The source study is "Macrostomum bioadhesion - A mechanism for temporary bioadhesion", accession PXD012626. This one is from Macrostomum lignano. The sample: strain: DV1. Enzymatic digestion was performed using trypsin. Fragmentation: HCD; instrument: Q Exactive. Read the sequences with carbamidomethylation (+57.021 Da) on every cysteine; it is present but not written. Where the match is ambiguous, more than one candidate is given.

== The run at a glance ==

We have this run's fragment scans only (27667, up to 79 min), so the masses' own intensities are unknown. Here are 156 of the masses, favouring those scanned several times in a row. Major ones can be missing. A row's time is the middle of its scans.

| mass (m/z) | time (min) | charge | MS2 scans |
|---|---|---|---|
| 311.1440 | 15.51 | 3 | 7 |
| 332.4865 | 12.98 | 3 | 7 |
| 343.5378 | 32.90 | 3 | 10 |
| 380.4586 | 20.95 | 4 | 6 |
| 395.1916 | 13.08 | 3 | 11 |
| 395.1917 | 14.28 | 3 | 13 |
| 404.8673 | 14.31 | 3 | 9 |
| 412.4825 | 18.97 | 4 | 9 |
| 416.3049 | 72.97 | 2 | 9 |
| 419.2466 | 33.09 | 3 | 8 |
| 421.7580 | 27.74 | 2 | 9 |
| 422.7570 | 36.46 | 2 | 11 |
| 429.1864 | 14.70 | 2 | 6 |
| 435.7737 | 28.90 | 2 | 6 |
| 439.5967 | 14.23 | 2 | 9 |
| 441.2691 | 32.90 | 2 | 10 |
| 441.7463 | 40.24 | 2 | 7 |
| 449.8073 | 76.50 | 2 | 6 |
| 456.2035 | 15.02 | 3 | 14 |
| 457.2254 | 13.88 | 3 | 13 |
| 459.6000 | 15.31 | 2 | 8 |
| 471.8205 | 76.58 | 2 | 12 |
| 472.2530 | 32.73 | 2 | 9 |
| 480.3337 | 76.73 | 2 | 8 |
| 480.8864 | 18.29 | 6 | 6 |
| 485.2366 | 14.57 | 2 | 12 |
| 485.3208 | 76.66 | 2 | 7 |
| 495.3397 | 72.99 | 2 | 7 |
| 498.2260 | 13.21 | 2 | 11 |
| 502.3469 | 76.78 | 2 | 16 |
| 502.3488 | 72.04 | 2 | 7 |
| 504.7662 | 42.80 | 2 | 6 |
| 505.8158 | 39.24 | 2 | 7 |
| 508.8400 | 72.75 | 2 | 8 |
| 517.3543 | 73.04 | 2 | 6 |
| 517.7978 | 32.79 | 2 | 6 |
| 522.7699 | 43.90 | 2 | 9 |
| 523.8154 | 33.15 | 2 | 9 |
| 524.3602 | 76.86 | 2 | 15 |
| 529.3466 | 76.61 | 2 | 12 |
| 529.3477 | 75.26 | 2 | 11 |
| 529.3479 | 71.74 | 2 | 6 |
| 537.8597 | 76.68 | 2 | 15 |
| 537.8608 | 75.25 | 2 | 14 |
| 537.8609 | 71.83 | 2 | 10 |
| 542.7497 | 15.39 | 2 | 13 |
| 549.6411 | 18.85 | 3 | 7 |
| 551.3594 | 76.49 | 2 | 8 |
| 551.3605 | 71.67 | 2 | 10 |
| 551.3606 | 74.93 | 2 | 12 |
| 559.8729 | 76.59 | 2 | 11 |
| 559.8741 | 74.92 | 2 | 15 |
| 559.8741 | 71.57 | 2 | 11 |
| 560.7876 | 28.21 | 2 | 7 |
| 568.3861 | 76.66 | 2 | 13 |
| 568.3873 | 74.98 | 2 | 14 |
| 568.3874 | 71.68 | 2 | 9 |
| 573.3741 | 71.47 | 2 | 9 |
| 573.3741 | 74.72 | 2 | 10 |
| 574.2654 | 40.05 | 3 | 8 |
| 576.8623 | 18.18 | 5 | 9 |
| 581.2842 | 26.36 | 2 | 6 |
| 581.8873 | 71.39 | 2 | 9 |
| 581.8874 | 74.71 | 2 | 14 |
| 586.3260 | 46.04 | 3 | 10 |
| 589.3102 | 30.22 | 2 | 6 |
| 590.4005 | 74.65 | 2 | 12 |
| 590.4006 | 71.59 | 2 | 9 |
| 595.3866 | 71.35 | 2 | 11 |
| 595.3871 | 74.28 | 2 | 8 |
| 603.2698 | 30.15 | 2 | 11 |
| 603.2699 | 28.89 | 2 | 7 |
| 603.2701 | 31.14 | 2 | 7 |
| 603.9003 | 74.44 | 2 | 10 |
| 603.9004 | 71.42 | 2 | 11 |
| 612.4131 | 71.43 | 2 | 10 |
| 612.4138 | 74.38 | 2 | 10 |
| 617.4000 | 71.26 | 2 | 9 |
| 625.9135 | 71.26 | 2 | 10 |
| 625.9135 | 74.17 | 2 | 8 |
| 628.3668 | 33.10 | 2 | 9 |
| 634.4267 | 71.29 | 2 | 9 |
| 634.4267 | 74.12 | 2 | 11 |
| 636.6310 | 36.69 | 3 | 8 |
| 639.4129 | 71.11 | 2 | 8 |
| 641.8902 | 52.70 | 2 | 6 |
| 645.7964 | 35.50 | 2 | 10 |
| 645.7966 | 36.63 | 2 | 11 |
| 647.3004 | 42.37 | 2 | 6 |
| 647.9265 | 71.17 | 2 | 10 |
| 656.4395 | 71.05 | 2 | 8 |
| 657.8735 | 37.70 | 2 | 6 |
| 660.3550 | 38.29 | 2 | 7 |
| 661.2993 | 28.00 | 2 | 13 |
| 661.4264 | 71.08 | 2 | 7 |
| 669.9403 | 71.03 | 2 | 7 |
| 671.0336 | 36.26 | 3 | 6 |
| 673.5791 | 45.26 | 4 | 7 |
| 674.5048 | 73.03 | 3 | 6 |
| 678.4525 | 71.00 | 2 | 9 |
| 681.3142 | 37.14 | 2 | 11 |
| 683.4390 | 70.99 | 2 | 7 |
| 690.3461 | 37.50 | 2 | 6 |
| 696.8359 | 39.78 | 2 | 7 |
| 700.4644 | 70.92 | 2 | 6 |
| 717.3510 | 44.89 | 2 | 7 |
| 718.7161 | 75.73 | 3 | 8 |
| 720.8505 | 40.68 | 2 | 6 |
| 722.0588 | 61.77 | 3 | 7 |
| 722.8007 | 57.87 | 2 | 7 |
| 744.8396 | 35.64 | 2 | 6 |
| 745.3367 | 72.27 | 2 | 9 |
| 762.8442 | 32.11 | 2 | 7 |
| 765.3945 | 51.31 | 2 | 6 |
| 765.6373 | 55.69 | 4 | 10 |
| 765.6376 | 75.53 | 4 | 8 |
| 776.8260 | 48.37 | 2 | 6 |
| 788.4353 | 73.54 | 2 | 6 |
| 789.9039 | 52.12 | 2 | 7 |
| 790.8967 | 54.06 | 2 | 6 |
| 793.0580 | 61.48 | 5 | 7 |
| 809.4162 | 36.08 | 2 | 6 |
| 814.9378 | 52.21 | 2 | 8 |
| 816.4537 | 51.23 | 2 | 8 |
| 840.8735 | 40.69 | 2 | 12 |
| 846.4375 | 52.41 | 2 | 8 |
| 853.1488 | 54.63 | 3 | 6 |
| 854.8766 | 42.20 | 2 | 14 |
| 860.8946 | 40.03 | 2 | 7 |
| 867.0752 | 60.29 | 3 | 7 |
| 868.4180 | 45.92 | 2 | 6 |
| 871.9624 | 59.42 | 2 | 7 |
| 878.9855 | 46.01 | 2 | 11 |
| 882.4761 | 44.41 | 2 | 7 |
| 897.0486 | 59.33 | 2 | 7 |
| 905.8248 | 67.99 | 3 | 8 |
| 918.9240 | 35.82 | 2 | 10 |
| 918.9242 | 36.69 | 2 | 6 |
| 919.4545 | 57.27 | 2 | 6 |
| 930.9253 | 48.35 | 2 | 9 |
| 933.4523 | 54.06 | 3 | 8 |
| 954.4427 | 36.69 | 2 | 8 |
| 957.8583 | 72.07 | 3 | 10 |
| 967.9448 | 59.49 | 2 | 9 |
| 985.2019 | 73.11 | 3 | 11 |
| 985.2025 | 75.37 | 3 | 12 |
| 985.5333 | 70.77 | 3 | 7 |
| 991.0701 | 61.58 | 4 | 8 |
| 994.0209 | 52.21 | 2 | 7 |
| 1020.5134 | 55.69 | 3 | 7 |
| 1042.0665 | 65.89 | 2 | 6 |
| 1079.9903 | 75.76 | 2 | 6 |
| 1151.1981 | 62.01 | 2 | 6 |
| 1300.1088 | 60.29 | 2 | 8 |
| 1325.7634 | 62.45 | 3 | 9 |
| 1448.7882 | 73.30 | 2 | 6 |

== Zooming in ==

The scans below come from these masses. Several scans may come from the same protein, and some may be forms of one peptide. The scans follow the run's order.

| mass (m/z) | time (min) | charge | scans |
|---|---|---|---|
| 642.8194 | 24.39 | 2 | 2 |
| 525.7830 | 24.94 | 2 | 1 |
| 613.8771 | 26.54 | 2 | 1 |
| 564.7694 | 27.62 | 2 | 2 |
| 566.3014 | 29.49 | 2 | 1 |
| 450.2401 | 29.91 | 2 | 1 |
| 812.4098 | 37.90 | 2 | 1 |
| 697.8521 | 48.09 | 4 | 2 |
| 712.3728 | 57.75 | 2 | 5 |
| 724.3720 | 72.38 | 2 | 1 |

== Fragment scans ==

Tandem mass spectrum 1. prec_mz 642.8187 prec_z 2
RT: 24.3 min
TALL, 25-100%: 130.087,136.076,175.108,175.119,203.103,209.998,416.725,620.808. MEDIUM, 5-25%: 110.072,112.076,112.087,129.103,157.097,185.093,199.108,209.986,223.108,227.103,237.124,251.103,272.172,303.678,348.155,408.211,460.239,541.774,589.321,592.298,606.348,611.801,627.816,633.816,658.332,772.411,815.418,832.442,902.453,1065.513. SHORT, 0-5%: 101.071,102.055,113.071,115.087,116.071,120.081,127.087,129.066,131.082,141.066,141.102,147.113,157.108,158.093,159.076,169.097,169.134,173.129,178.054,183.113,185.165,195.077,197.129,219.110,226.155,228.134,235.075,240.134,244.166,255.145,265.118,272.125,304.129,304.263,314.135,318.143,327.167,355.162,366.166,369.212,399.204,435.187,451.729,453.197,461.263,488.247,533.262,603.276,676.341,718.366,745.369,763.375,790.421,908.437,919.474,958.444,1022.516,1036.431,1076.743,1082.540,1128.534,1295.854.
Peaks accounted for:
175.119 y1+
606.348 y4+
832.442 y6+
416.725 y6++
919.474 y7+
460.239 y7++
1082.540 y8+
541.774 y8++
592.298 y9++
203.103 b2+
366.166 b3+
453.197 b4+
157.108 y1-H2O+
158.093 y1-NH3+
461.263 y3-NH3+
589.321 y4-NH3+
718.366 y5-NH3+
815.418 y6-NH3+
408.211 y6-NH3++
902.453 y7-NH3+
451.729 y7-NH3++
1065.513 y8-NH3+
533.262 y8-NH3++
185.093 b2-H2O+
348.155 b3-H2O+
435.187 b4-H2O+
175.108 a2+
633.816 prec-H2O++
199.108 PE-CO internal
223.108 YS-CO internal
227.103 PE internal
237.124 TY-CO internal
251.103 YS internal
265.118 TY internal
314.135 SPE internal
355.162 PEQ internal
658.332 PEQFR internal
101.071 imm. Q
102.055 imm. E
112.087 imm. R-NH3
120.081 imm. F
136.076 imm. Y
First choice: TTYSPEQFRR
Reliability: probable
Not ruled out: none

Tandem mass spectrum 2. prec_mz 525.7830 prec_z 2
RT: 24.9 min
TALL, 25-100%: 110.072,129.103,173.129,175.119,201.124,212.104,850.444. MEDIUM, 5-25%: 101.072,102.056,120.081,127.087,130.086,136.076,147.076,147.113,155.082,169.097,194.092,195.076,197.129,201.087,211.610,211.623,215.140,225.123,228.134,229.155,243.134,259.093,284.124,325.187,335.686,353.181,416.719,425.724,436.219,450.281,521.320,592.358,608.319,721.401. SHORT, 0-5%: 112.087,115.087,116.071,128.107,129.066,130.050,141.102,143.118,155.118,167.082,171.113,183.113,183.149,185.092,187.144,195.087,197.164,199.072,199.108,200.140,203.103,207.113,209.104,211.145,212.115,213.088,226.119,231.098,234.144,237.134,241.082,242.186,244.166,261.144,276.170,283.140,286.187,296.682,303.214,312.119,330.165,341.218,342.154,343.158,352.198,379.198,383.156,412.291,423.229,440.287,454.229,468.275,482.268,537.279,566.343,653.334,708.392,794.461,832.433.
Peaks accounted for:
175.119 y1+
303.214 y2+
450.281 y3+
521.320 y4+
592.358 y5+
296.682 y5++
721.401 y6+
850.444 y7+
425.724 y7++
482.268 y8++
201.124 b2+
330.165 b3+
286.187 y2-NH3+
352.198 y6-H2O++
832.433 y7-H2O+
416.719 y7-H2O++
183.113 b2-H2O+
173.129 a2+
102.056 imm. E
112.087 imm. R-NH3
120.081 imm. F
First choice: SLEEAAFKR
Reliability: confident
Not ruled out: none

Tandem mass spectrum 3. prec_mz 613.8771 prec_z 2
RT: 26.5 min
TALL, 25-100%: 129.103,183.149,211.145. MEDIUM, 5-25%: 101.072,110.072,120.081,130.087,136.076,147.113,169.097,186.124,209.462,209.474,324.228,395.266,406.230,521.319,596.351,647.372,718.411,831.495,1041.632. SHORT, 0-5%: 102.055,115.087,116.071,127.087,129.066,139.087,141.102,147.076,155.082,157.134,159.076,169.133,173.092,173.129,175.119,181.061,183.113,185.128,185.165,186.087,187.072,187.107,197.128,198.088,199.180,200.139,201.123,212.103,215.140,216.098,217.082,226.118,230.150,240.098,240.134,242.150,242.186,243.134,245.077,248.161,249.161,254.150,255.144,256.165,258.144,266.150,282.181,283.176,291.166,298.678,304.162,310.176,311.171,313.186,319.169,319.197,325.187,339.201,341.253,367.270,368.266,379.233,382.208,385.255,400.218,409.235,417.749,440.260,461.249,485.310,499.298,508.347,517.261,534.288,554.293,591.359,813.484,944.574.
Peaks accounted for:
147.113 y1+
248.161 y2+
319.197 y3+
406.230 y4+
534.288 y5+
647.372 y6+
718.411 y7+
831.495 y8+
944.574 y9+
1041.632 y10+
521.319 y10++
186.124 b2+
283.176 b3+
129.103 y1-H2O+
130.087 y1-NH3+
230.150 y2-H2O+
517.261 y5-NH3+
813.484 y8-H2O+
169.097 b2-NH3+
266.150 b3-NH3+
379.233 b4-NH3+
282.181 b6-NH3++
313.186 ALQ internal
324.228 PII internal
395.266 PIIA internal
400.218 ALQS internal
508.347 PIIAL internal
101.072 imm. Q
First choice: GKPIIALQSATK
Reliability: confident
Not ruled out: none

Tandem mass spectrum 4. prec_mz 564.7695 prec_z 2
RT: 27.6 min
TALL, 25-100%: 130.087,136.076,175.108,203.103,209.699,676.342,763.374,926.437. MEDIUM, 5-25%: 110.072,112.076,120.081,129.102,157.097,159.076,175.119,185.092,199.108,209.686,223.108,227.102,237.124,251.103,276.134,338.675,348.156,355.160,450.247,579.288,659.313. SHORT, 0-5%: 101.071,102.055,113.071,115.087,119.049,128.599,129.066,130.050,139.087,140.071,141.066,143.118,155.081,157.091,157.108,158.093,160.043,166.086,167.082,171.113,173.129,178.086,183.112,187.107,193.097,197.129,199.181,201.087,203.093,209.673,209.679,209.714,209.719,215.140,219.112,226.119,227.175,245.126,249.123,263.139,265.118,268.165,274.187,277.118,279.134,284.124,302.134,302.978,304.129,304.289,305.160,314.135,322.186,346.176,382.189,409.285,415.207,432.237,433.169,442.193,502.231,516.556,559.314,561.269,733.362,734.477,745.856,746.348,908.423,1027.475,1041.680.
Compared with scan 1, this peptide measures about 156.10 Da lighter. The peaks in common include that scan's b2+ and y1+. Moved by the same mass, divided by the ion's charge: that scan's y4+ to 450.247 (y3+ here), y6+ to 676.342 (y5+ here), y6++ to 338.675 (y5++ here), y7+ to 763.374 (y6+ here), y7++ to 382.189 (y6++ here).
Peaks accounted for:
175.119 y1+
322.186 y2+
450.247 y3+
579.288 y4+
676.342 y5+
338.675 y5++
763.374 y6+
382.189 y6++
926.437 y7+
1027.475 y8+
203.103 b2+
157.108 y1-H2O+
158.093 y1-NH3+
305.160 y2-NH3+
432.237 y3-H2O+
659.313 y5-NH3+
746.348 y6-NH3+
908.423 y7-H2O+
185.092 b2-H2O+
348.156 b3-H2O+
175.108 a2+
199.108 PE-CO internal
223.108 YS-CO internal
227.102 PE internal
237.124 TY-CO internal
251.103 YS internal
265.118 TY internal
276.134 QF internal
314.135 SPE internal
355.160 PEQ internal
442.193 SPEQ internal
502.231 PEQF internal
101.071 imm. Q
102.055 imm. E
120.081 imm. F
136.076 imm. Y
First choice: TTYSPEQFR
Reliability: confident
Not ruled out: none

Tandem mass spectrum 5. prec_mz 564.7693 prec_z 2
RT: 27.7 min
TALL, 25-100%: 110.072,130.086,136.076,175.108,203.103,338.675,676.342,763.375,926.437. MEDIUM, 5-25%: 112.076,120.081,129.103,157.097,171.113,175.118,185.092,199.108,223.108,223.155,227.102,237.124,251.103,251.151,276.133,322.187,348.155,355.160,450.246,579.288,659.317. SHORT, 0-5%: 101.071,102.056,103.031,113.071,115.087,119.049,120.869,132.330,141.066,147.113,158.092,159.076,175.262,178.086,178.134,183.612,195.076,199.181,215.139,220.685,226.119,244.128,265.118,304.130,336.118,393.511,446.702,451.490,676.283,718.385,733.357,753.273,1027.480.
The same precursor as scan 4 and at about the same time. The peaks in common include that scan's y2+, y3+, y4+, y5+, y5++, y6+, y7+ and y8+.
Peaks accounted for:
175.118 y1+
322.187 y2+
450.246 y3+
579.288 y4+
676.342 y5+
338.675 y5++
763.375 y6+
926.437 y7+
1027.480 y8+
203.103 b2+
158.092 y1-NH3+
659.317 y5-NH3+
185.092 b2-H2O+
348.155 b3-H2O+
175.108 a2+
199.108 PE-CO internal
223.108 YS-CO internal
227.102 PE internal
237.124 TY-CO internal
251.103 YS internal
265.118 TY internal
276.133 QF internal
355.160 PEQ internal
101.071 imm. Q
102.056 imm. E
120.081 imm. F
136.076 imm. Y
First choice: TTYSPEQFR
Reliability: confident
Not ruled out: none

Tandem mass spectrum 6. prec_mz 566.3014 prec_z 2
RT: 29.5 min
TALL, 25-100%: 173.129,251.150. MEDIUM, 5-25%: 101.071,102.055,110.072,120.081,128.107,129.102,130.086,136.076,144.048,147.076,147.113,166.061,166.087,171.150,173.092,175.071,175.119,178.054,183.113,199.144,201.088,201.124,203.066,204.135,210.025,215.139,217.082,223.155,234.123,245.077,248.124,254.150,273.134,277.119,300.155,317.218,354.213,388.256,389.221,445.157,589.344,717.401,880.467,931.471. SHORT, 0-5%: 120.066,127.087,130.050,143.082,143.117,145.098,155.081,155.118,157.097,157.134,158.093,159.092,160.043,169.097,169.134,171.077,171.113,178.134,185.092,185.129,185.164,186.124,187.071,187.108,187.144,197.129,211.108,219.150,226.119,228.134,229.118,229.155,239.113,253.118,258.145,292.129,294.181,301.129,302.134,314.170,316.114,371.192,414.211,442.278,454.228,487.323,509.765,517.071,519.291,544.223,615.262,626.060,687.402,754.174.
Peaks accounted for:
147.113 y1+
204.135 y2+
317.218 y3+
388.256 y4+
487.323 y5+
687.402 y7+
931.471 y9+
201.124 b2+
129.102 y1-H2O+
130.086 y1-NH3+
186.124 y2-H2O+
187.108 y2-NH3+
183.113 b2-H2O+
173.129 a2+
300.155 AEV internal
316.114 DEA internal
371.192 AEVA internal
445.157 DEAE internal
102.055 imm. E
First choice: SIDEAEVAIGK
Reliability: probable
Not ruled out: none

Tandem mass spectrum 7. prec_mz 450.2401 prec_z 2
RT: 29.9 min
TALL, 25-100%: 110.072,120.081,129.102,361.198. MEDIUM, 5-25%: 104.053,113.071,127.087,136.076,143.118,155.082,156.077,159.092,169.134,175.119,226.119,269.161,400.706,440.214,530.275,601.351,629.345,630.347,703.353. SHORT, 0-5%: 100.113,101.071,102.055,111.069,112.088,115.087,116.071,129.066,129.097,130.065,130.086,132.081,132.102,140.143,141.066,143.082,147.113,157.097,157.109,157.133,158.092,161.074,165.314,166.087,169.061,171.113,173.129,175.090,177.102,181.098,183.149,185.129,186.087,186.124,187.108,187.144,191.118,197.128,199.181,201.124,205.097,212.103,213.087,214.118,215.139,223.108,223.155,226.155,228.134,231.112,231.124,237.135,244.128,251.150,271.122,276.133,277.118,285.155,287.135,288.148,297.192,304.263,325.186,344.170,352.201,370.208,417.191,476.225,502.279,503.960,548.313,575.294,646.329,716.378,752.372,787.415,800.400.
Peaks accounted for:
175.119 y1+
361.198 y2+
476.225 y3+
575.294 y4+
288.148 y4++
646.329 y5+
703.353 y6+
800.400 y7+
400.706 y7++
197.128 b2+
325.186 b4+
157.109 y1-H2O+
158.092 y1-NH3+
344.170 y2-NH3+
169.134 a2+
226.155 a3+
297.192 a4+
226.119 PGA internal
228.134 GAV internal
440.214 PGAVD internal
112.088 imm. R-NH3
159.092 imm. W
First choice: VPGAVDWR
Reliability: confident
Not ruled out: none

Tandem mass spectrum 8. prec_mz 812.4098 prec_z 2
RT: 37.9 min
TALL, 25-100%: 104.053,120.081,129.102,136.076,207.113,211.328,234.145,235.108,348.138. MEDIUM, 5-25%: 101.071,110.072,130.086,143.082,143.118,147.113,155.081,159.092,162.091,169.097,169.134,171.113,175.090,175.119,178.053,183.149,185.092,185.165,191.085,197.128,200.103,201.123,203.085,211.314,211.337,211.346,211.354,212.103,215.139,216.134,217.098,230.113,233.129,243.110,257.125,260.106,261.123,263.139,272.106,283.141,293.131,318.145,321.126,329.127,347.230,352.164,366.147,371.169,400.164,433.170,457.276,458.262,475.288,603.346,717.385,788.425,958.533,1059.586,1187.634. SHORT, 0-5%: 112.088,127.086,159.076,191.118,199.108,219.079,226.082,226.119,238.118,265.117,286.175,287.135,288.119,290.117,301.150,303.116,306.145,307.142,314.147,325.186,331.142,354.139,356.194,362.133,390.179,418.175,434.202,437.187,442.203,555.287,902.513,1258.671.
Peaks accounted for:
147.113 y1+
234.145 y2+
347.230 y3+
475.288 y4+
603.346 y5+
717.385 y6+
788.425 y7+
958.533 y9+
1059.586 y10+
1187.634 y12+
1258.671 y13+
235.108 b2+
366.147 b3+
437.187 b4+
129.102 y1-H2O+
130.086 y1-NH3+
216.134 y2-H2O+
457.276 y4-H2O+
458.262 y4-NH3+
217.098 b2-H2O+
348.138 b3-H2O+
207.113 a2+
143.118 GL-CO internal
159.076 TG internal
171.113 GL internal
175.090 MA-CO internal
191.085 SM-CO internal
200.103 AGA internal
201.123 LS internal
203.085 MA internal
212.103 GAT-H2O internal
219.079 SM internal
230.113 GAT internal
243.110 NQ internal
257.125 QQ internal
260.106 MAG internal
272.106 SMA-H2O internal
287.135 GATG internal
290.117 SMA internal
301.150 AGAT internal
314.147 ANQ internal
331.142 MAGA internal
356.194 GLAN internal
371.169 NQQ internal
442.203 ANQQ internal
101.071 imm. Q
104.053 imm. M
120.081 imm. F
First choice: FSMAGATGLANQQLSK
Reliability: confident
Not ruled out: none

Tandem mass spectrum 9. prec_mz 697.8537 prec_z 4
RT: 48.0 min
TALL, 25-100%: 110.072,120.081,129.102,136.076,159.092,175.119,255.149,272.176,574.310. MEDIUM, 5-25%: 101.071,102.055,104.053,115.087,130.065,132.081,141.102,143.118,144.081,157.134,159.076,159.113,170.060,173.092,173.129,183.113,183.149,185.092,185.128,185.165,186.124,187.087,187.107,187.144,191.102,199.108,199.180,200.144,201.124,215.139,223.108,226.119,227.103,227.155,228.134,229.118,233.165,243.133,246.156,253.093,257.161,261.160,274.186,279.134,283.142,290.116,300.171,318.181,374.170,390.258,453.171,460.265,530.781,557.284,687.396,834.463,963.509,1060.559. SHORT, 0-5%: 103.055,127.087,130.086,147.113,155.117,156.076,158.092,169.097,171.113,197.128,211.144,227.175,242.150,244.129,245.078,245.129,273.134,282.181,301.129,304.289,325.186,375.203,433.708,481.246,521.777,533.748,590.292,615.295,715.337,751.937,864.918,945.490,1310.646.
Peaks accounted for:
175.119 y1+
274.186 y2+
460.265 y3+
574.310 y4+
687.396 y5+
834.463 y6+
963.509 y7+
1060.559 y8+
530.781 y8++
1310.646 y10+
300.171 b2+
864.918 b15++
158.092 y1-NH3+
257.161 y2-NH3+
557.284 y4-NH3+
945.490 y7-H2O+
521.777 y8-H2O++
272.176 a2+
157.134 IA-CO internal
173.129 IS-CO internal
183.113 IS-H2O internal
185.128 IA internal
186.124 GK internal
199.108 PE-CO internal
201.124 IS internal
227.103 PE internal
228.134 LN internal
233.165 FL-CO internal
244.129 KD internal
253.093 HD internal
261.160 FL internal
273.134 NW-CO internal
301.129 NW internal
374.170 PEF internal
375.203 FLN internal
453.171 AEHD internal
102.055 imm. E
110.072 imm. H
120.081 imm. F
136.076 imm. Y
159.092 imm. W
First choice: WIAEHDANKDGKISYPEFLNWVR
Reliability: probable
Not ruled out: none

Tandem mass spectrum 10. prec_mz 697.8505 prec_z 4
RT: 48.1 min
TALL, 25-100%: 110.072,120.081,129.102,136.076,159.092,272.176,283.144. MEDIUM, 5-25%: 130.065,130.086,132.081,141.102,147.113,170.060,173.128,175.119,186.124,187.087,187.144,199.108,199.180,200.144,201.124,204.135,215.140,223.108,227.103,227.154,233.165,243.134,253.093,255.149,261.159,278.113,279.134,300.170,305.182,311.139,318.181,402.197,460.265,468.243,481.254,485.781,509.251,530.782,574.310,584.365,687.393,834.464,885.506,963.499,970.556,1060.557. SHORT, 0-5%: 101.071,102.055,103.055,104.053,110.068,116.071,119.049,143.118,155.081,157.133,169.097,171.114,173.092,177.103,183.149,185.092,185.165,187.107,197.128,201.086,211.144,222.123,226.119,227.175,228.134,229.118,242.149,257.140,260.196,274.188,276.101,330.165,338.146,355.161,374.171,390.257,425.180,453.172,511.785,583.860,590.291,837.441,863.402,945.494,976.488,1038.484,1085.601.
The same precursor as scan 9 and at about the same time. Recurring here: scan 9's y2+, y3+, y4+, y5+, y6+, y7+, y8+ and y8++.
Peaks accounted for:
175.119 y1+
274.188 y2+
460.265 y3+
574.310 y4+
687.393 y5+
834.464 y6+
963.499 y7+
1060.557 y8+
530.782 y8++
300.170 b2+
222.123 y3-NH3++
945.494 y7-H2O+
272.176 a2+
338.146 AEH internal
374.171 PEF internal
453.172 AEHD internal
102.055 imm. E
110.072 imm. H
120.081 imm. F
136.076 imm. Y
159.092 imm. W
First choice: WIAEHDANKDGKISYPEFLNWVR
Reliability: probable
Not ruled out: none

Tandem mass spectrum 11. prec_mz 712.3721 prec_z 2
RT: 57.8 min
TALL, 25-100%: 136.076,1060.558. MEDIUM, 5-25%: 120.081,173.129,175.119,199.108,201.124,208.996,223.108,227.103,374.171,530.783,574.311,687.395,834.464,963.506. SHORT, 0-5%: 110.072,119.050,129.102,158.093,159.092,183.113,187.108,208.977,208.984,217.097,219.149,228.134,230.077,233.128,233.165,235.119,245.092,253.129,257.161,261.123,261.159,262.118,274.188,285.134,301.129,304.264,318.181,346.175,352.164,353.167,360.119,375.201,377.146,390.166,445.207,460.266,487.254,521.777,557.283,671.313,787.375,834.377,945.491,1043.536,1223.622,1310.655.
Compared with scan 10, the neutral mass is about 1364.64 Da lighter. The peaks in common include that scan's y2+, y3+, y4+, y5+, y6+, y7+, y8+ and y8++.
Peaks accounted for:
175.119 y1+
274.188 y2+
460.266 y3+
574.311 y4+
687.395 y5+
834.464 y6+
963.506 y7+
1060.558 y8+
530.783 y8++
1223.622 y9+
1310.655 y10+
201.124 b2+
158.093 y1-NH3+
257.161 y2-NH3+
557.283 y4-NH3+
945.491 y7-H2O+
1043.536 y8-NH3+
521.777 y8-H2O++
183.113 b2-H2O+
346.175 b3-H2O+
173.129 a2+
199.108 PE-CO internal
227.103 PE internal
228.134 LN internal
233.128 YP-CO internal
233.165 FL-CO internal
261.123 YP internal
261.159 FL internal
301.129 NW internal
374.171 PEF internal
375.201 FLN internal
390.166 YPE internal
487.254 PEFL internal
787.375 PEFLNW internal
120.081 imm. F
136.076 imm. Y
159.092 imm. W
First choice: ISYPEFLNWVR
Reliability: confident
Not ruled out: none

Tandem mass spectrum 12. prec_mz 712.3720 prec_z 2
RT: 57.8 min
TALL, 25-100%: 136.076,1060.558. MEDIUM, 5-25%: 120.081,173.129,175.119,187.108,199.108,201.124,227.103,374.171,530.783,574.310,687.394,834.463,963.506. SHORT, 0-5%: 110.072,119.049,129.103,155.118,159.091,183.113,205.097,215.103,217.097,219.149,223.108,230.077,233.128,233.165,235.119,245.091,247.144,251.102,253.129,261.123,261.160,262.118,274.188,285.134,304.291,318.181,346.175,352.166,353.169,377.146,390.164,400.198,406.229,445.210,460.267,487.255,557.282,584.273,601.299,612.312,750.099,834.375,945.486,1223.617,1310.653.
The same precursor as scan 11 and at about the same time. Recurring here: that scan's y4+, y5+, y6+, y7+, y8+, y8++, y9+ and y10+.
Peaks accounted for:
175.119 y1+
274.188 y2+
460.267 y3+
574.310 y4+
687.394 y5+
834.463 y6+
963.506 y7+
1060.558 y8+
530.783 y8++
1223.617 y9+
612.312 y9++
1310.653 y10+
201.124 b2+
557.282 y4-NH3+
945.486 y7-H2O+
183.113 b2-H2O+
346.175 b3-H2O+
173.129 a2+
199.108 PE-CO internal
223.108 SY-CO internal
227.103 PE internal
233.128 YP-CO internal
233.165 FL-CO internal
251.102 SY internal
261.123 YP internal
261.160 FL internal
374.171 PEF internal
390.164 YPE internal
400.198 NWV internal
487.255 PEFL internal
601.299 PEFLN internal
120.081 imm. F
136.076 imm. Y
159.091 imm. W
First choice: ISYPEFLNWVR
Reliability: confident
Not ruled out: none

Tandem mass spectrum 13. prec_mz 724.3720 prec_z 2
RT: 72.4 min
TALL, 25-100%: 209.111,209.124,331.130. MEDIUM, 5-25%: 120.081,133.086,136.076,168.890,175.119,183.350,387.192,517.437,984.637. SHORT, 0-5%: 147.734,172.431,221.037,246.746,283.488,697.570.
Peaks accounted for: no ion series assigned
First choice: unassigned

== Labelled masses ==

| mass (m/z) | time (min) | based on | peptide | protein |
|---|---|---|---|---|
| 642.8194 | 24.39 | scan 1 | TTYSPEQFRR | Calmodulin (A0A1I8J5Z2) |
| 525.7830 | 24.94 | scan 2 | SLEEAAFKR | Uncharacterized protein (A0A267GGB3) |
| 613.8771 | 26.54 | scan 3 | GKPIIALQSATK | Uncharacterized protein (A0A267GGB3) |
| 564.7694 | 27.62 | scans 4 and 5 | TTYSPEQFR | Calmodulin (A0A1I8J5Z2) |
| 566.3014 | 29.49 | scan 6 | SIDEAEVAIGK | a variant or close relative of Uncharacterized protein (A0A267GGB3) |
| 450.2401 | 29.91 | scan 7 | VPGAVDWR | Eukaryotic translation initiation factor 3 subunit D (A0A1I8HMC2) |
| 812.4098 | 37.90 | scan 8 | FSMAGATGLANQQLSK | Eukaryotic translation initiation factor 3 subunit D (A0A1I8HMC2) |
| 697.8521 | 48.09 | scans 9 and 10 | WIAEHDANKDGKISYPEFLNWVR | Calmodulin (A0A1I8J5Z2) |
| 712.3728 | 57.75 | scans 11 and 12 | ISYPEFLNWVR | Calmodulin (A0A1I8J5Z2) |
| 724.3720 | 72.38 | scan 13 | unknown | - |

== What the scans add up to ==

- Scans 1, 4, 5, 9, 10, 11 and 12: 4 peptides of Calmodulin (A0A1I8J5Z2). These scans cover residues 109-141 of its 144 residues.
- Scans 2, 3 and 6: 3 peptides of Uncharacterized protein (BOX15_Mlig011356g1, A0A267GGB3) or of its close relatives.
- Scans 7 and 8: 2 peptides of Eukaryotic translation initiation factor 3 subunit D (A0A1I8HMC2). These scans cover residues 122-137 and 420-427 of its 569 residues.